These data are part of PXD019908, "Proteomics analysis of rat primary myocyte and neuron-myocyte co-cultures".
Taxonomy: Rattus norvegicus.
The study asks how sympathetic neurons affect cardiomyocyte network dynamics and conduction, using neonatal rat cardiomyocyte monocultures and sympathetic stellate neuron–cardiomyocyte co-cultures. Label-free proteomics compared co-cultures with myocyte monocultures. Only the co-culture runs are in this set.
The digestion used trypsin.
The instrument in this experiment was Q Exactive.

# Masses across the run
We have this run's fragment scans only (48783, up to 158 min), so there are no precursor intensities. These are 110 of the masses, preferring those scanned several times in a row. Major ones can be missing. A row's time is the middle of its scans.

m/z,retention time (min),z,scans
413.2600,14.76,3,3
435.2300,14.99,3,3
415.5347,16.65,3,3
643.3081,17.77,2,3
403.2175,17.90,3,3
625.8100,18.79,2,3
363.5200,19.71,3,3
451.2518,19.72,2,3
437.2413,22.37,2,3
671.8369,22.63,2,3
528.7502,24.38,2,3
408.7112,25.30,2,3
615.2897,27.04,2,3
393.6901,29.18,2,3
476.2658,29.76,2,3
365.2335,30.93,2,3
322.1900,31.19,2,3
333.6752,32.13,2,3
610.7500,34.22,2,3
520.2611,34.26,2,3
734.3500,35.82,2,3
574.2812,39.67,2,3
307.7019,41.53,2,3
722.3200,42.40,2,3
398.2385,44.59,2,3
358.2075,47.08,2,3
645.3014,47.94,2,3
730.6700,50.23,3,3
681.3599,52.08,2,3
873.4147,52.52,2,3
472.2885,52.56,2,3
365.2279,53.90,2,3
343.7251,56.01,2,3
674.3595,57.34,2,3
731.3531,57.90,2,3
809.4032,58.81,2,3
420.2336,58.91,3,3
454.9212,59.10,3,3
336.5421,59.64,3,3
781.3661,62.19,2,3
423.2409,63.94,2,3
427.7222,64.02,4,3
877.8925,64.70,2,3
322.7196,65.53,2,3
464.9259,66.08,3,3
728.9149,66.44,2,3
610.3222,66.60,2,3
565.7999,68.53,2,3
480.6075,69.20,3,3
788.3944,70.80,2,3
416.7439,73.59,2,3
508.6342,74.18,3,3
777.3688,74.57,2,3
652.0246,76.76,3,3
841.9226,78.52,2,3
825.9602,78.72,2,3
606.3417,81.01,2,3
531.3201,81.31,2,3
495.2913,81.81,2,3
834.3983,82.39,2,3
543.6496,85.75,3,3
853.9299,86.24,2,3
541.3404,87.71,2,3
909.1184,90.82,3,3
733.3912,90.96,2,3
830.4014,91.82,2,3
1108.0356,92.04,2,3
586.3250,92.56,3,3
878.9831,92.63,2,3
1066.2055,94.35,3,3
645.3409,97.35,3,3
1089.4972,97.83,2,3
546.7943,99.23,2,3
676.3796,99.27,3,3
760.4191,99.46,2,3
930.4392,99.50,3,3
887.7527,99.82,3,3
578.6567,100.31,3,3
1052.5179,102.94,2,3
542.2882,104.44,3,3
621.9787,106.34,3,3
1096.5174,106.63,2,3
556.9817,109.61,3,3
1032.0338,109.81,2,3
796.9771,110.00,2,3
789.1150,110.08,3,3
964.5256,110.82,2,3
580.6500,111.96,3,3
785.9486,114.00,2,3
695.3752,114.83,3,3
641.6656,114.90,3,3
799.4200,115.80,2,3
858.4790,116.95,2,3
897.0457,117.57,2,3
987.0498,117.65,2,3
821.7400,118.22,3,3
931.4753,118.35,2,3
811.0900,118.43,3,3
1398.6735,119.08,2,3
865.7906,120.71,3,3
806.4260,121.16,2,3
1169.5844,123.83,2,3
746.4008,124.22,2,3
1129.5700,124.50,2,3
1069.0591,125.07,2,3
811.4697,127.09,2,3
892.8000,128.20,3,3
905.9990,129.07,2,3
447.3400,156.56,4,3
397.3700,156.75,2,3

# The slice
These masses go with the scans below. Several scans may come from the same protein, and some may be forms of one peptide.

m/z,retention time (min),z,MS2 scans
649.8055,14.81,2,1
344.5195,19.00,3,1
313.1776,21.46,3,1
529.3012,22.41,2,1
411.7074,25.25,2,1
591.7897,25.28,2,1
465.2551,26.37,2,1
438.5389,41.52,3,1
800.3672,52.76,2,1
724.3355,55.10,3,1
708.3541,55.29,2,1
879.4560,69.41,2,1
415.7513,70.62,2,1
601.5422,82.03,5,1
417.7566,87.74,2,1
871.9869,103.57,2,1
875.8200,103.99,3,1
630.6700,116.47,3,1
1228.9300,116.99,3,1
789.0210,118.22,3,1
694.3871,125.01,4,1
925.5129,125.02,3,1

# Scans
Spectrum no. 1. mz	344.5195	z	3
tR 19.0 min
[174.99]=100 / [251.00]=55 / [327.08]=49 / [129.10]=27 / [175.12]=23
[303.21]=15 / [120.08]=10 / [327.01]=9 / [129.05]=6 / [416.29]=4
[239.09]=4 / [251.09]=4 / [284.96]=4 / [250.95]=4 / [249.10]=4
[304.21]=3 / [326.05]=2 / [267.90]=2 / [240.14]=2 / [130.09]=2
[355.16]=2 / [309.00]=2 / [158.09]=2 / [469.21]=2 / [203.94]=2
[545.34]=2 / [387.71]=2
Peak assignments: 175.12 is y(1) +R | 303.21 is y(2) +K | 416.29 is y(3) +I | 545.34 is y(4) +E | 387.71 is y(6)^2 +DN | 158.09 is y(1)-NH3 | 240.14 is b(2)-H2O | 355.16 is b(3)-H2O | 469.21 is b(4)-H2O
Best hit: EKDNEIKR
Conf.: 99%
From: Kinectin 1 (Ktn1, A0A8I6A4W2)

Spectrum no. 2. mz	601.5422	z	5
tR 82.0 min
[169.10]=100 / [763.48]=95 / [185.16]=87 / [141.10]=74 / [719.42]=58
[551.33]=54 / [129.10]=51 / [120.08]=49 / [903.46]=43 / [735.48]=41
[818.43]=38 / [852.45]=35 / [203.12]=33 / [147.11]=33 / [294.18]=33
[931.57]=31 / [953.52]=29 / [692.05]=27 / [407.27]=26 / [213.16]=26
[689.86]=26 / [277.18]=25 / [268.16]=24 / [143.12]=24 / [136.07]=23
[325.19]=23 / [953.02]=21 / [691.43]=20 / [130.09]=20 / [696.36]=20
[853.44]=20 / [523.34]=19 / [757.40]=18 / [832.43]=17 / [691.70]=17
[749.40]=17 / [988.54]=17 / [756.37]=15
Peak assignments: 147.11 is y(1) +K | 294.18 is y(2) +F | 407.27 is y(3) +L | 689.86 is y(11)^2 | 818.43 is y(14)^2 +GTV | 953.02 is y(17)^2 +VGI | 988.54 is y(18)^2 +A | 691.70 is y(19)^3 +P | 213.16 is b(2) +LV | 277.18 is b(5)^2 +SRP | 763.48 is b(7) +PL | 931.57 is b(9) +PA | 129.10 is y(1)-H2O | 130.09 is y(1)-NH3 | 185.16 is a(2) | 735.48 is a(7) | 141.10 is internal PA-CO | 169.10 is internal PA | 268.16 is internal PAV | 325.19 is internal PAVG | 120.08 is immonium F | 953.52 is y(17)^2 M+1
Best hit: LVSRPPLPAPAVGIGTVHQQQHEAILFK
Conf.: 90%
From: 2-oxoadipate dehydrogenase complex component E1 (Dhtkd1, Q4KLP0)

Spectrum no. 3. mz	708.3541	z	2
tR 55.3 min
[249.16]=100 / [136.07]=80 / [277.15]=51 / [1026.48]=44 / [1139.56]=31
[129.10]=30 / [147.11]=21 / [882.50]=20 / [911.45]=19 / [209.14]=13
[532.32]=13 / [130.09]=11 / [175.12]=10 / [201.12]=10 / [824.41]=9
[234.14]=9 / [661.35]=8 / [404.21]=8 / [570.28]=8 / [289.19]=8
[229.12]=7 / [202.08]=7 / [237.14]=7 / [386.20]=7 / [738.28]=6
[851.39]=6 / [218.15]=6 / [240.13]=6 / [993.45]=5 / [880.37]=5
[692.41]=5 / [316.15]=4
Peak assignments: 147.11 is y(1) +K | 218.15 is y(2) +A | 289.19 is y(3) +A | 404.21 is y(4) +D | 532.32 is y(5) +K | 661.35 is y(6) +E | 824.41 is y(7) +Y | 911.45 is y(8) +S | 1026.48 is y(9) +D | 1139.56 is y(10) +I | 570.28 is y(10)^2 | 277.15 is b(2) +LY | 129.10 is y(1)-H2O | 130.09 is y(1)-NH3 | 201.12 is y(2)-NH3 | 386.20 is y(4)-H2O | 249.16 is a(2) | 229.12 is internal ID | 136.07 is immonium Y
Best hit: LYIDSYEKDAAK
Conf.: 99%
From: Phosphoglucomutase-1 (Pgm1, P38652)

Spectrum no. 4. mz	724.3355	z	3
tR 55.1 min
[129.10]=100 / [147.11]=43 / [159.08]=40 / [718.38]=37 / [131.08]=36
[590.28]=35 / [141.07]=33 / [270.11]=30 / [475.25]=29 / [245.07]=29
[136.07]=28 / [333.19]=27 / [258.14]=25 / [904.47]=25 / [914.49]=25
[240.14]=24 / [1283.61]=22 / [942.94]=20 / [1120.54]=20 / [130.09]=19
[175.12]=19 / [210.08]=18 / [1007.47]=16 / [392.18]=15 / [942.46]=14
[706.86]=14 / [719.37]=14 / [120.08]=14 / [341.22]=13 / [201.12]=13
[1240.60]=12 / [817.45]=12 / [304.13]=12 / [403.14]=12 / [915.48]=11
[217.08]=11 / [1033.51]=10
Peak assignments: 147.11 is y(1) +K | 475.25 is y(4) +AQE | 590.28 is y(5) +D | 718.38 is y(6) +K | 817.45 is y(7) +V | 904.47 is y(8) +S | 1033.51 is y(9) +E | 1120.54 is y(10) +S | 1283.61 is y(11) +Y | 942.46 is y(16)^2 | 159.08 is b(2) +GT | 403.14 is b(4) +ED | 129.10 is y(1)-H2O | 130.09 is y(1)-NH3 | 258.14 is y(2)-H2O | 141.07 is b(2)-H2O | 270.11 is b(3)-H2O | 131.08 is a(2) | 217.08 is internal SE | 245.07 is internal ED | 136.07 is immonium Y
Best hit: GTEDEVEKYSESVKDAQEK
Conf.: 99%
From: Tropomyosin beta chain (Tpm2, P58775)

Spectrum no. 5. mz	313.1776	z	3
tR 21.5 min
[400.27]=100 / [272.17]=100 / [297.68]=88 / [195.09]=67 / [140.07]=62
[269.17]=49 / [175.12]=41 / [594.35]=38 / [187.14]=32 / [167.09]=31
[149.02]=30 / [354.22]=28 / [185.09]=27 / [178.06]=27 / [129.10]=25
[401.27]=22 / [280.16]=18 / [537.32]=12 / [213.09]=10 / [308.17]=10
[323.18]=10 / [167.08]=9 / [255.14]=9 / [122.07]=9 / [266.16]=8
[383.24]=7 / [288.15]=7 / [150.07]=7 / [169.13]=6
Peak assignments: 175.12 is y(1) +R | 272.17 is y(2) +P | 400.27 is y(3) +K | 537.32 is y(4) +H | 269.17 is y(4)^2 | 594.35 is y(5) +G | 297.68 is y(5)^2 | 354.22 is y(6)^2 +L | 255.14 is y(2)-NH3 | 383.24 is y(3)-NH3 | 213.09 is b(2)-H2O | 167.09 is internal GH-CO | 195.09 is internal GH | 266.16 is internal HK | 308.17 is internal LGH | 323.18 is internal GHK
Best hit: ETLGHKPR
Conf.: 99%
From: dolichyl-diphosphooligosaccharide--protein glycotransferase (Stt3b, A0ABK0L9F4)

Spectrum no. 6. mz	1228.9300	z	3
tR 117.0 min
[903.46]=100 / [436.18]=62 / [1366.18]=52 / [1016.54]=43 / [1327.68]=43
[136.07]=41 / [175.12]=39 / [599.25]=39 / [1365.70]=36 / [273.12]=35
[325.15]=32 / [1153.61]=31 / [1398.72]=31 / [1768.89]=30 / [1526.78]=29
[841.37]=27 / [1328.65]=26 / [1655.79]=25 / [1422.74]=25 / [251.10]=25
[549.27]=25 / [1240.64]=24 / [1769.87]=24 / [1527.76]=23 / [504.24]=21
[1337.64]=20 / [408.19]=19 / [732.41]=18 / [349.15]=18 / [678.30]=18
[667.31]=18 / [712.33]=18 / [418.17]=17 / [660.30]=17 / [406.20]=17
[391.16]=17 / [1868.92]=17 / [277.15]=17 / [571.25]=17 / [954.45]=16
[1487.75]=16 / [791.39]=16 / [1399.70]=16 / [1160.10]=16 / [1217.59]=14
Peak assignments: 175.12 is y(1) +R | 732.41 is y(7) | 903.46 is y(9) +GN | 1016.54 is y(10) +I | 1153.61 is y(11) +H | 1240.64 is y(12) +S | 1327.68 is y(13) +S | 1398.72 is y(14) +A | 1527.76 is y(15) +Q(+0.98) | 1769.87 is y(17) +LE | 1868.92 is y(18) +V | 1337.64 is y(27)^2 | 1366.18 is y(28)^2 +G | 1422.74 is y(29)^2 +L | 251.10 is b(2) +YS | 436.18 is b(4) +GQ | 599.25 is b(5) +Y | 712.33 is b(6) +L | 841.37 is b(7) +E | 954.45 is b(8) +L | 1328.65 is y(27)-H2O^2 | 418.17 is b(4)-H2O | 408.19 is a(4) | 571.25 is a(5) | 273.12 is internal SGQ | 277.15 is internal YL | 349.15 is internal GQY | 406.20 is internal YLE | 136.07 is immonium Y
Best hit: YSGQYLELGGAIDSGAAYVLEQ(+0.98)ASSHIGNSTQAAVR
Conf.: 40%
Lower-ranked matches: YSGQYLELGGAIDSGAAYVLEQASSHIGNSTQAAVR picked at isotope +1, probability 25%
From: Atlastin-3 (Atl3, Q0ZHH6), if the peptide is right

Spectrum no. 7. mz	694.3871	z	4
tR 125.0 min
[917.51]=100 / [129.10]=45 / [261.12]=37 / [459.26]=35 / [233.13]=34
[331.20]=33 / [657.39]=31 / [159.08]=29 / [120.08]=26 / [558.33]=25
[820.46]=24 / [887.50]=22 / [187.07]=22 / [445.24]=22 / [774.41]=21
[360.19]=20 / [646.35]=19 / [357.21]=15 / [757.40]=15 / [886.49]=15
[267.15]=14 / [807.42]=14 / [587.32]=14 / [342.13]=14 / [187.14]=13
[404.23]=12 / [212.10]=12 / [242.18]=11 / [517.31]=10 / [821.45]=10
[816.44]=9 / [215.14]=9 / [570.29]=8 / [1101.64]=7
Peak assignments: 331.20 is y(3) +PSK | 445.24 is y(4) +N | 558.33 is y(5) +L | 657.39 is y(6) +V | 820.46 is y(7) +Y | 917.51 is y(8) +P | 459.26 is y(8)^2 | 242.18 is b(2) +LK | 357.21 is b(3) +D | 757.40 is b(7) | 816.44 is b(14)^2 | 129.10 is y(1)-H2O | 807.42 is b(14)-H2O^2 | 159.08 is internal AS | 187.14 is internal TL-CO | 212.10 is internal NP | 215.14 is internal TL | 233.13 is internal PY-CO | 261.12 is internal PY | 360.19 is internal PYV | 587.32 is internal PYVLN | 120.08 is immonium F
Best hit: LKDIASEFKEQLQTLIPYVLNPSK
Conf.: 90%
From: a variant or close relative of Atlastin-3 (Atl3, Q0ZHH6)

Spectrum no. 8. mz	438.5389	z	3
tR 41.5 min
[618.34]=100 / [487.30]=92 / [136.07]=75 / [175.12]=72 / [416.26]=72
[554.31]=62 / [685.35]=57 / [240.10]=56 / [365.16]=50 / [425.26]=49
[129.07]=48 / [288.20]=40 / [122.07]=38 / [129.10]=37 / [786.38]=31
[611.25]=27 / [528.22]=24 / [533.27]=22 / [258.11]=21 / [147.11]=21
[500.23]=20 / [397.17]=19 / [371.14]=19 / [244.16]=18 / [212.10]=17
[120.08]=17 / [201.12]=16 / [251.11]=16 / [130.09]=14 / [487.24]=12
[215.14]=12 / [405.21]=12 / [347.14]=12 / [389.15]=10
Peak assignments: none
Best hit: no reliable match

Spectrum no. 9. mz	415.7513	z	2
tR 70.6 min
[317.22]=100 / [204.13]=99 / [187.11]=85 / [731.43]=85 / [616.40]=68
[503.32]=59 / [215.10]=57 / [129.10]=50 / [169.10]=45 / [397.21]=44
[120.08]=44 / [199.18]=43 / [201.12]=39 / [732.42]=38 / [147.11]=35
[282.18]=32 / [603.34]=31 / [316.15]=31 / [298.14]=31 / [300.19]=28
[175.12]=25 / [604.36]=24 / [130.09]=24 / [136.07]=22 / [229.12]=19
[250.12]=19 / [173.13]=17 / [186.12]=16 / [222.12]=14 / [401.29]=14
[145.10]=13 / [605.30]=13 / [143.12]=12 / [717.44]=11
Peak assignments: 147.11 is y(1) +K | 204.13 is y(2) +G | 317.22 is y(3) +L | 503.32 is y(5) +SV | 616.40 is y(6) +L | 731.43 is y(7) +D | 215.10 is b(2) +VD | 129.10 is y(1)-H2O | 130.09 is y(1)-NH3 | 186.12 is y(2)-H2O | 397.21 is b(4)-H2O | 187.11 is a(2) | 300.19 is a(3) | 173.13 is internal LS-CO | 201.12 is internal LS | 229.12 is internal DL | 298.14 is internal DLS-H2O | 316.15 is internal DLS
Best hit: VDLSVLGK
Conf.: 99%
From: a variant or close relative of Phosphoglucomutase-1 (Pgm1, P38652)

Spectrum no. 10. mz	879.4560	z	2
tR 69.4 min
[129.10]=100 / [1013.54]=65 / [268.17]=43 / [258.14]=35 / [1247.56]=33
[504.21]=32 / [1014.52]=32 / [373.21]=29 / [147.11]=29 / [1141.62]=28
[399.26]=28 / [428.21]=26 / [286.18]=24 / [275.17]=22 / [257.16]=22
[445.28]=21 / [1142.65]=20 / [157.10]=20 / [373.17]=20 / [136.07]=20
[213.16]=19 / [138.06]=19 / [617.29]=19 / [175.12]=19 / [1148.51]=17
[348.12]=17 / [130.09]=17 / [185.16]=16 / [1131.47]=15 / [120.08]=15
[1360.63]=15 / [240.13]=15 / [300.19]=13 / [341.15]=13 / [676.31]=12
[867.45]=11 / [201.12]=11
Peak assignments: 147.11 is y(1) +K | 275.17 is y(2) +Q | 445.28 is y(4) +GI | 1013.54 is y(9) | 1141.62 is y(10) +K | 157.10 is b(2) +GV | 258.14 is b(3) +T | 373.17 is b(4) +D | 504.21 is b(5) +M | 617.29 is b(6) +I | 130.09 is y(1)-NH3 | 240.13 is b(3)-H2O | 129.10 is a(2) | 201.12 is internal VT | 348.12 is internal TDM | 428.21 is internal EGIQ
Best hit: GVTDMIKPDQVEGIQK
Conf.: 99%
From: Kinectin 1 (Ktn1, A0A8I6A4W2)

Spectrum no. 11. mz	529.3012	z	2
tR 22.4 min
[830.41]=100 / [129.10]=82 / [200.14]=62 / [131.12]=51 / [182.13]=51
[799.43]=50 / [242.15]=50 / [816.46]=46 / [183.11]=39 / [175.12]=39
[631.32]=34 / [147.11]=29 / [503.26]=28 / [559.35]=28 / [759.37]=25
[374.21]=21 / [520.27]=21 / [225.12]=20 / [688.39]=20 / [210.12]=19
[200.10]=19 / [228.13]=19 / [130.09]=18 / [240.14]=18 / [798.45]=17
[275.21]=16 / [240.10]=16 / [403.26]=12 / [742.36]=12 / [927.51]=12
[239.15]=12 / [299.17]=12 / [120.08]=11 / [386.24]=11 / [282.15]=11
Peak assignments: 147.11 is y(1) +K | 275.21 is y(2) +K | 403.26 is y(3) +Q | 559.35 is y(5) +GV | 688.39 is y(6) +E | 816.46 is y(7) +Q | 242.15 is b(2) +LQ | 129.10 is y(1)-H2O | 130.09 is y(1)-NH3 | 386.24 is y(3)-NH3 | 798.45 is y(7)-H2O | 799.43 is y(7)-NH3 | 927.51 is y(8)-NH3 | 225.12 is b(2)-NH3
Best hit: LQQEGVQKK
Conf.: 99%
From: Kinectin 1 (Ktn1, A0A8I6A4W2)

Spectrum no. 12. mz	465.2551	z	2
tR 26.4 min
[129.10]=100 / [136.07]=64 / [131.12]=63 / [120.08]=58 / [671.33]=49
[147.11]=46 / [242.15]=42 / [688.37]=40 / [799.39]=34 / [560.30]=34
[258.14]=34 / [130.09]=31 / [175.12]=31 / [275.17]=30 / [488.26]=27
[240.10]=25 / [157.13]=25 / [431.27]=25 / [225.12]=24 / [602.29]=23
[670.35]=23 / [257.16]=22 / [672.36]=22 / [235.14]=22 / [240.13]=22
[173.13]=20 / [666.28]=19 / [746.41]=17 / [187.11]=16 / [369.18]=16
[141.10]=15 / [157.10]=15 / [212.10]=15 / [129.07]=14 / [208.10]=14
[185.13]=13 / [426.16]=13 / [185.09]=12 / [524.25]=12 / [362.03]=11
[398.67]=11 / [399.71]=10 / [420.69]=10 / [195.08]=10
Compared with scan 11, the neutral mass is about 128.09 Da lighter. Recurring here: scan 11's b(2) and y(1). Moved by the same mass: that scan's y(3) to 275.17 (y(2) here), y(5) to 431.27 (y(4) here), y(6) to 560.30 (y(5) here), y(7) to 688.37 (y(6) here).
Peak assignments: 147.11 is y(1) +K | 275.17 is y(2) +Q | 431.27 is y(4) +GV | 560.30 is y(5) +E | 688.37 is y(6) +Q | 242.15 is b(2) +LQ | 129.10 is y(1)-H2O | 130.09 is y(1)-NH3 | 257.16 is y(2)-H2O | 258.14 is y(2)-NH3 | 670.35 is y(6)-H2O | 671.33 is y(6)-NH3 | 799.39 is y(7)-NH3 | 399.71 is y(7)-H2O^2 | 225.12 is b(2)-NH3
Best hit: LQQEGVQK
Conf.: 99%
From: Kinectin 1 (Ktn1, A0A8I6A4W2)

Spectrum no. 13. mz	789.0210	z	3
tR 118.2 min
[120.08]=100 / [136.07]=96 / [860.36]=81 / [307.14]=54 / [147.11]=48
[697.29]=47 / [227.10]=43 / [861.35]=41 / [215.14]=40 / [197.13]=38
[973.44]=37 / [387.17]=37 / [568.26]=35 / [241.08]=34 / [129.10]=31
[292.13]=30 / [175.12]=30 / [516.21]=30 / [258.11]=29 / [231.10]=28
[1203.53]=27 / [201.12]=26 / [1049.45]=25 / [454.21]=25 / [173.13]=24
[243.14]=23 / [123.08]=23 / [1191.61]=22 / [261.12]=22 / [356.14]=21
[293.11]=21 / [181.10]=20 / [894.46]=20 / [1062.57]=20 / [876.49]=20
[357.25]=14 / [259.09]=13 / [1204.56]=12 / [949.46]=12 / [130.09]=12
Peak assignments: 147.11 is y(1) +K | 307.14 is y(2) +C(+57.02) | 454.21 is y(3) +F | 568.26 is y(4) +N | 697.29 is y(5) +E | 860.36 is y(6) +Y | 973.44 is y(7) +L | 1203.53 is y(9) +TE | 292.13 is b(2) +YQ | 1049.45 is b(8) | 129.10 is y(1)-H2O | 130.09 is y(1)-NH3 | 197.13 is internal IT-H2O | 215.14 is internal IT | 231.10 is internal TE | 241.08 is internal EE-H2O | 243.14 is internal EL | 258.11 is internal QE | 259.09 is internal EE | 120.08 is immonium F | 136.07 is immonium Y
Best hit: YQQELEEEITELYENFC(+57.02)K
Conf.: 99%
From: Atlastin-3 (Atl3, Q0ZHH6)

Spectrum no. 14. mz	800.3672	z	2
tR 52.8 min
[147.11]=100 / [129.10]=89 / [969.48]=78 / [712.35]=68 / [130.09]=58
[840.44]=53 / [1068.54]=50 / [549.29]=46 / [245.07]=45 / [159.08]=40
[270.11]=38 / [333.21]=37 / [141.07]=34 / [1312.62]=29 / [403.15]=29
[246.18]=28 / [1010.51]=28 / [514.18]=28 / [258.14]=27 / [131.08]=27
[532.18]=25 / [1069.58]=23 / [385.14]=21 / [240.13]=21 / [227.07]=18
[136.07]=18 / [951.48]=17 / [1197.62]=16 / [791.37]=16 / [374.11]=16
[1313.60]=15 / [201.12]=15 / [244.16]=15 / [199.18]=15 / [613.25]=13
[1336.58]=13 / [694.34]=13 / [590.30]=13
Compared with scan 4, this peptide measures about 571.26 Da lighter. Shared peaks include scan 4's b(2), b(4) and y(1). Moved by the same mass: scan 4's y(7) to 246.18 (y(2) here), y(8) to 333.21 (y(3) here), y(10) to 549.29 (y(5) here), y(11) to 712.35 (y(6) here).
Peak assignments: 147.11 is y(1) +K | 246.18 is y(2) +V | 333.21 is y(3) +S | 549.29 is y(5) +SE | 712.35 is y(6) +Y | 840.44 is y(7) +K | 969.48 is y(8) +E | 1068.54 is y(9) +V | 1197.62 is y(10) +E | 1312.62 is y(11) +D | 159.08 is b(2) +GT | 403.15 is b(4) +ED | 532.18 is b(5) +E | 129.10 is y(1)-H2O | 130.09 is y(1)-NH3 | 694.34 is y(6)-H2O | 951.48 is y(8)-H2O | 590.30 is y(10)-H2O^2 | 141.07 is b(2)-H2O | 270.11 is b(3)-H2O | 385.14 is b(4)-H2O | 514.18 is b(5)-H2O | 613.25 is b(6)-H2O | 131.08 is a(2) | 791.37 is parent-H2O^2 | 227.07 is internal ED-H2O | 240.13 is internal EK-H2O | 245.07 is internal ED | 258.14 is internal EK | 136.07 is immonium Y
Best hit: GTEDEVEKYSESVK
Conf.: 99%
From: Tropomyosin beta chain (Tpm2, P58775)

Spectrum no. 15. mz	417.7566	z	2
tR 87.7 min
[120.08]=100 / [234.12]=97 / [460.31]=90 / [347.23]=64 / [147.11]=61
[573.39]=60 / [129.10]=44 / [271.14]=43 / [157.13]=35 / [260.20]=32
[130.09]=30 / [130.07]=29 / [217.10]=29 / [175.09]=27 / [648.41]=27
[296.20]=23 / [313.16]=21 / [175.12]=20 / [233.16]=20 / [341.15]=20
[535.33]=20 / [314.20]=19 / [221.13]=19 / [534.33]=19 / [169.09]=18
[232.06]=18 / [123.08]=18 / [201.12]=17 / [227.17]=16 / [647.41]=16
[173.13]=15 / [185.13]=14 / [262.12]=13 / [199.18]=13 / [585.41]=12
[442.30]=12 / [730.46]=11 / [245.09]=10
Peak assignments: 147.11 is y(1) +K | 260.20 is y(2) +L | 347.23 is y(3) +S | 460.31 is y(4) +L | 573.39 is y(5) +L | 262.12 is b(2) +NF | 129.10 is y(1)-H2O | 130.09 is y(1)-NH3 | 442.30 is y(4)-H2O | 245.09 is b(2)-NH3 | 234.12 is a(2) | 173.13 is internal LS-CO | 199.18 is internal LL-CO | 201.12 is internal LS | 227.17 is internal LL | 120.08 is immonium F
Best hit: NFLLSLK
Conf.: 98%
From: Kinectin 1 (Ktn1, A0A8I6A4W2)

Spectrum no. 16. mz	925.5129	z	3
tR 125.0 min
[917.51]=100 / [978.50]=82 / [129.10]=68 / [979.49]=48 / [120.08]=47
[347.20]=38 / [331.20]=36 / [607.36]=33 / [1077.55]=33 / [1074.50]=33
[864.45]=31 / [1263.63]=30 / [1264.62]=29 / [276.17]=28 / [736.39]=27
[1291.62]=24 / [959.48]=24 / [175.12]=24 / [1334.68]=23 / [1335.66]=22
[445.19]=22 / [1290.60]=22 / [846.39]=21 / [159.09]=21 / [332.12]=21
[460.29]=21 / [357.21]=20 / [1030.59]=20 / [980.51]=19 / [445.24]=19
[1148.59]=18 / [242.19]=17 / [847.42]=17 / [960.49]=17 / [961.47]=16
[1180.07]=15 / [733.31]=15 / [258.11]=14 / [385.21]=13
The same neutral mass as scan 7, at another charge and at about the same time. Recurring here: scan 7's b(2), b(3), y(3), y(4) and y(8).
Peak assignments: 331.20 is y(3) +PSK | 445.24 is y(4) +N | 917.51 is y(8) | 1030.59 is y(9) +I | 242.19 is b(2) +LK | 357.21 is b(3) +D | 129.10 is y(1)-H2O | 864.45 is b(15)-NH3^2 | 120.08 is immonium F
Best hit: LKDIASEFKEQLQTLIPYVLNPSK
Conf.: 90%
From: a variant or close relative of Atlastin-3 (Atl3, Q0ZHH6)

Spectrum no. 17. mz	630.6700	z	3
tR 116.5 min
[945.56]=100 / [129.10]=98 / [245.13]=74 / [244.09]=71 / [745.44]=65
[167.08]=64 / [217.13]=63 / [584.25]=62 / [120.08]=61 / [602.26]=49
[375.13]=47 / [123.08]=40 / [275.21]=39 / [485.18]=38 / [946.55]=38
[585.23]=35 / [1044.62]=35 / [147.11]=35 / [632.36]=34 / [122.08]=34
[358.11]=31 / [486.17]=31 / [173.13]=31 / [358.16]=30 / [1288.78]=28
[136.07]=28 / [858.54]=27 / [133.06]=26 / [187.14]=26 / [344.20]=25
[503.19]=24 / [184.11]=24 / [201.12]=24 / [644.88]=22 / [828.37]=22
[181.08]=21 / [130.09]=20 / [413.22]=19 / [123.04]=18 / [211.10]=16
Peak assignments: 147.11 is y(1) +K | 275.21 is y(2) +K | 632.36 is y(5) +EDL | 745.44 is y(6) +I | 858.54 is y(7) +L | 945.56 is y(8) +S | 1044.62 is y(9) +V | 644.88 is y(11)^2 +PF | 375.13 is b(3) +QMD | 503.19 is b(4) +Q | 602.26 is b(5) +V | 129.10 is y(1)-H2O | 130.09 is y(1)-NH3 | 358.11 is b(3)-NH3 | 485.18 is b(4)-H2O | 486.17 is b(4)-NH3 | 584.25 is b(5)-H2O | 585.23 is b(5)-NH3 | 828.37 is b(7)-H2O | 173.13 is internal SL-CO | 201.12 is internal SL | 217.13 is internal PF-CO | 244.09 is internal DQ | 245.13 is internal PF | 344.20 is internal VPF | 358.16 is internal IED | 120.08 is immonium F
Best hit: QMDQVPFVSLIEDLKK
Conf.: 99%
From: Kinectin 1 (Ktn1, A0A8I6A4W2)

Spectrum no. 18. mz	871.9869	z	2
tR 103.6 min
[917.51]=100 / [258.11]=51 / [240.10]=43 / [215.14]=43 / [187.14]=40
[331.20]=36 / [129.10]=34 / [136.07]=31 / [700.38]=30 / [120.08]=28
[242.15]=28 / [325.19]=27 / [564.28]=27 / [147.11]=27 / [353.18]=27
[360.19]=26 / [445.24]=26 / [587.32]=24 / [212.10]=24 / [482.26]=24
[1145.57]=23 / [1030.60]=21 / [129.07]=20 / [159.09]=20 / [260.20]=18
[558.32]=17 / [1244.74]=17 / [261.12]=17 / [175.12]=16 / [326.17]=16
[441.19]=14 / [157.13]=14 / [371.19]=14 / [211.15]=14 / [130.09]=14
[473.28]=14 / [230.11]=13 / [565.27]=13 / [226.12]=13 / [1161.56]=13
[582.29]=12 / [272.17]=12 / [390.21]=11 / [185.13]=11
Against scan 16, this peptide measures about 1031.56 Da lighter. Recurring here: scan 16's y(3), y(4), y(8) and y(9).
Peak assignments: 147.11 is y(1) +K | 331.20 is y(3) +PS | 445.24 is y(4) +N | 558.32 is y(5) +L | 917.51 is y(8) +PYV | 1030.60 is y(9) +I | 1244.74 is y(11) +TL | 258.11 is b(2) +EQ | 371.19 is b(3) +L | 129.10 is y(1)-H2O | 130.09 is y(1)-NH3 | 240.10 is b(2)-H2O | 353.18 is b(3)-H2O | 582.29 is b(5)-H2O | 230.11 is a(2) | 187.14 is internal TL-CO | 211.15 is internal IP | 212.10 is internal NP | 215.14 is internal TL | 242.15 is internal QL | 261.12 is internal PY | 325.19 is internal LNP | 360.19 is internal PYV | 473.28 is internal IPYV | 587.32 is internal PYVLN | 136.07 is immonium Y
Best hit: EQLQTLIPYVLNPSK
Conf.: 99%
From: Atlastin-3 (Atl3, Q0ZHH6)

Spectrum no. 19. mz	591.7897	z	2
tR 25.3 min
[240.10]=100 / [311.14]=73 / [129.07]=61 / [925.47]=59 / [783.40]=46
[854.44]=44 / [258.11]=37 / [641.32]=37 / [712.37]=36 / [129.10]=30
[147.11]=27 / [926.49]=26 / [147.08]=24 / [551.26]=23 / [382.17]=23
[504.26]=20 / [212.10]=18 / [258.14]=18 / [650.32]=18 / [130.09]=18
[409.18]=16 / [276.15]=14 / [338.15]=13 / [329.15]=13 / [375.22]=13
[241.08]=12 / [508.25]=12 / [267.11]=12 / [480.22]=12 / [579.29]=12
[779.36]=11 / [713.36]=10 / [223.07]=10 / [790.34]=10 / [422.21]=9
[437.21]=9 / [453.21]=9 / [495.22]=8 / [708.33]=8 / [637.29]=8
Peak assignments: 147.11 is y(1) +K | 276.15 is y(2) +E | 375.22 is y(3) +V | 504.26 is y(4) +E | 641.32 is y(5) +H | 712.37 is y(6) +A | 783.40 is y(7) +A | 854.44 is y(8) +A | 925.47 is y(9) +A | 258.11 is b(2) +EQ | 329.15 is b(3) +A | 129.10 is y(1)-H2O | 130.09 is y(1)-NH3 | 258.14 is y(2)-H2O | 240.10 is b(2)-H2O | 241.08 is b(2)-NH3 | 311.14 is b(3)-H2O | 382.17 is b(4)-H2O | 453.21 is b(5)-H2O | 790.34 is b(8)-H2O | 267.11 is internal HE | 338.15 is internal AHE | 409.18 is internal AAHE | 437.21 is internal AHEV
Best hit: EQAAAAHEVEK
Conf.: 99%
From: Kinectin 1 (Ktn1, A0A8I6A4W2)

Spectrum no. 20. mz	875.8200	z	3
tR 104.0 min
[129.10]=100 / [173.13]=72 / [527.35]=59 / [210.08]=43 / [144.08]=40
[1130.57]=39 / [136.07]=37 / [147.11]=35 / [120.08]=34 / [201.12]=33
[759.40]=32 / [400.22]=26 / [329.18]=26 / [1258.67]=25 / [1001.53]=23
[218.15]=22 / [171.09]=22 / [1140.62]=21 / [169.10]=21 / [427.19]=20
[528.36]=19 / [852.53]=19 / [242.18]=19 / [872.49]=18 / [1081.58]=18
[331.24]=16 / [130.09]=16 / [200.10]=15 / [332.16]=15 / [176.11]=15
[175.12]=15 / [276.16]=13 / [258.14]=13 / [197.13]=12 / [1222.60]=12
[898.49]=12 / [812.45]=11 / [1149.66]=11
Peak assignments: 147.11 is y(1) +K | 276.16 is y(2) +E | 759.40 is y(7) | 872.49 is y(8) +I | 1001.53 is y(9) +E | 1130.57 is y(10) +E | 1258.67 is y(11) +K | 201.12 is b(2) +TV | 329.18 is b(3) +Q | 400.22 is b(4) +A | 898.49 is b(8) | 1140.62 is b(10) +IE | 129.10 is y(1)-H2O | 130.09 is y(1)-NH3 | 258.14 is y(2)-H2O | 173.13 is a(2) | 200.10 is internal QA | 242.18 is internal LK
Best hit: TVQALKQEIEILKEEIGNAQLEK picked at isotope +1
Conf.: 99%
From: Kinectin 1 (Ktn1, A0A8I6A4W2)

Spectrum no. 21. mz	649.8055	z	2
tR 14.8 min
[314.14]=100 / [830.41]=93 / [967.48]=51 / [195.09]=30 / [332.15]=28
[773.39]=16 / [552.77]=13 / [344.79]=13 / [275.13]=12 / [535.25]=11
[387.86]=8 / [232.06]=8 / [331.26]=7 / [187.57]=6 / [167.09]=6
Peak assignments: 773.39 is y(8) | 830.41 is y(9) +G | 967.48 is y(10) +H | 552.77 is y(11)^2 +H | 195.09 is b(2) +HG | 332.15 is b(3) +H | 314.14 is b(3)-H2O | 167.09 is a(2) | 275.13 is internal HH
Best hit: HGHHGPGAQSASR
Conf.: 90%
From: dolichyl-diphosphooligosaccharide--protein glycotransferase (Stt3b, A0ABK0L9F4)

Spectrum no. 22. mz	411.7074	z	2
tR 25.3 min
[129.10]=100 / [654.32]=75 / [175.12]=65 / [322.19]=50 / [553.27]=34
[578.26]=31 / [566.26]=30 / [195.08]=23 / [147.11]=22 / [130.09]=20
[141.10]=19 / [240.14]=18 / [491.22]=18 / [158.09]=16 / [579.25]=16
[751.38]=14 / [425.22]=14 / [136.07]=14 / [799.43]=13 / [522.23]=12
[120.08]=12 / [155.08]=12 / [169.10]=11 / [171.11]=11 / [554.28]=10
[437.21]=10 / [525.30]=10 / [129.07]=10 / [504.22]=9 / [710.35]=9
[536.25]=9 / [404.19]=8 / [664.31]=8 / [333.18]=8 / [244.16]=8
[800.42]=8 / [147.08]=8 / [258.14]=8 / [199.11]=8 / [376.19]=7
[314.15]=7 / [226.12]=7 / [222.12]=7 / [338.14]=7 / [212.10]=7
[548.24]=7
Peak assignments: 175.12 is y(1) +R | 425.22 is y(3) +SY | 553.27 is y(4) +Q | 654.32 is y(5) +T | 751.38 is y(6) +P | 376.19 is y(6)^2 | 169.10 is b(2) +AP | 158.09 is y(1)-NH3 | 536.25 is y(4)-NH3 | 141.10 is a(2) | 136.07 is immonium Y
Best hit: APTQSYR
Conf.: 98%
From: Protein FAM162A (Fam162a, Q4QQV3)

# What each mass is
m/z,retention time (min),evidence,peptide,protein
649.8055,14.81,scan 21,HGHHGPGAQSASR,Stt3b
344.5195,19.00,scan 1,EKDNEIKR,Ktn1
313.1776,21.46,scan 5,ETLGHKPR,Stt3b
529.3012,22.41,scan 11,LQQEGVQKK,Ktn1
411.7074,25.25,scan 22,APTQSYR,Fam162a
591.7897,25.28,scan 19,EQAAAAHEVEK,Ktn1
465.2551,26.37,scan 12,LQQEGVQK,Ktn1
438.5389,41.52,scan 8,unassigned,-
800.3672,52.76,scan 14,GTEDEVEKYSESVK,Tpm2
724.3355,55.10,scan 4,GTEDEVEKYSESVKDAQEK,Tpm2
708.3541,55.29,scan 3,LYIDSYEKDAAK,Pgm1
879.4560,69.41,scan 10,GVTDMIKPDQVEGIQK,Ktn1
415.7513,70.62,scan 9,VDLSVLGK,a variant or close relative of Pgm1
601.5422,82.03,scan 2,LVSRPPLPAPAVGIGTVHQQQHEAILFK,Dhtkd1
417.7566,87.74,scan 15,NFLLSLK,Ktn1
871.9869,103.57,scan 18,EQLQTLIPYVLNPSK,Atl3
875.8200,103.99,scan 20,TVQALKQEIEILKEEIGNAQLEK picked at isotope +1,Ktn1
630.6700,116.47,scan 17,QMDQVPFVSLIEDLKK,Ktn1
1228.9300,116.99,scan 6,YSGQYLELGGAIDSGAAYVLEQ(+0.98)ASSHIGNSTQAAVR (only a guess),"Atl3, if the peptide is right"
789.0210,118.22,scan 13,YQQELEEEITELYENFC(+57.02)K,Atl3
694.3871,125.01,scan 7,LKDIASEFKEQLQTLIPYVLNPSK,a variant or close relative of Atl3
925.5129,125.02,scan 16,LKDIASEFKEQLQTLIPYVLNPSK,a variant or close relative of Atl3

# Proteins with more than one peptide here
- Scans 1, 10, 11, 12, 15, 17, 19 and 20: 8 peptides of Kinectin 1 (Ktn1, A0A8I6A4W2). These scans cover residues 252-267, 288-294, 471-479, 662-672, 788-803, 832-854 and 912-919 of its 1325 residues.
- Scans 3 and 9: 2 peptides of Phosphoglucomutase-1 (Pgm1, P38652) or of its close relatives.
- Scans 4 and 14: 2 peptides of Tropomyosin beta chain (Tpm2, P58775). These scans cover residues 52-70 of its 284 residues.
- Scans 5 and 21: 2 peptides of dolichyl-diphosphooligosaccharide--protein glycotransferase (Stt3b, A0ABK0L9F4). These scans cover residues 31-43 and 777-784 of its 859 residues.
- Scans 7, 13, 16 and 18: 3 peptides of Atlastin-3 (Atl3, Q0ZHH6) or of its close relatives. Scan 6 may belong here too.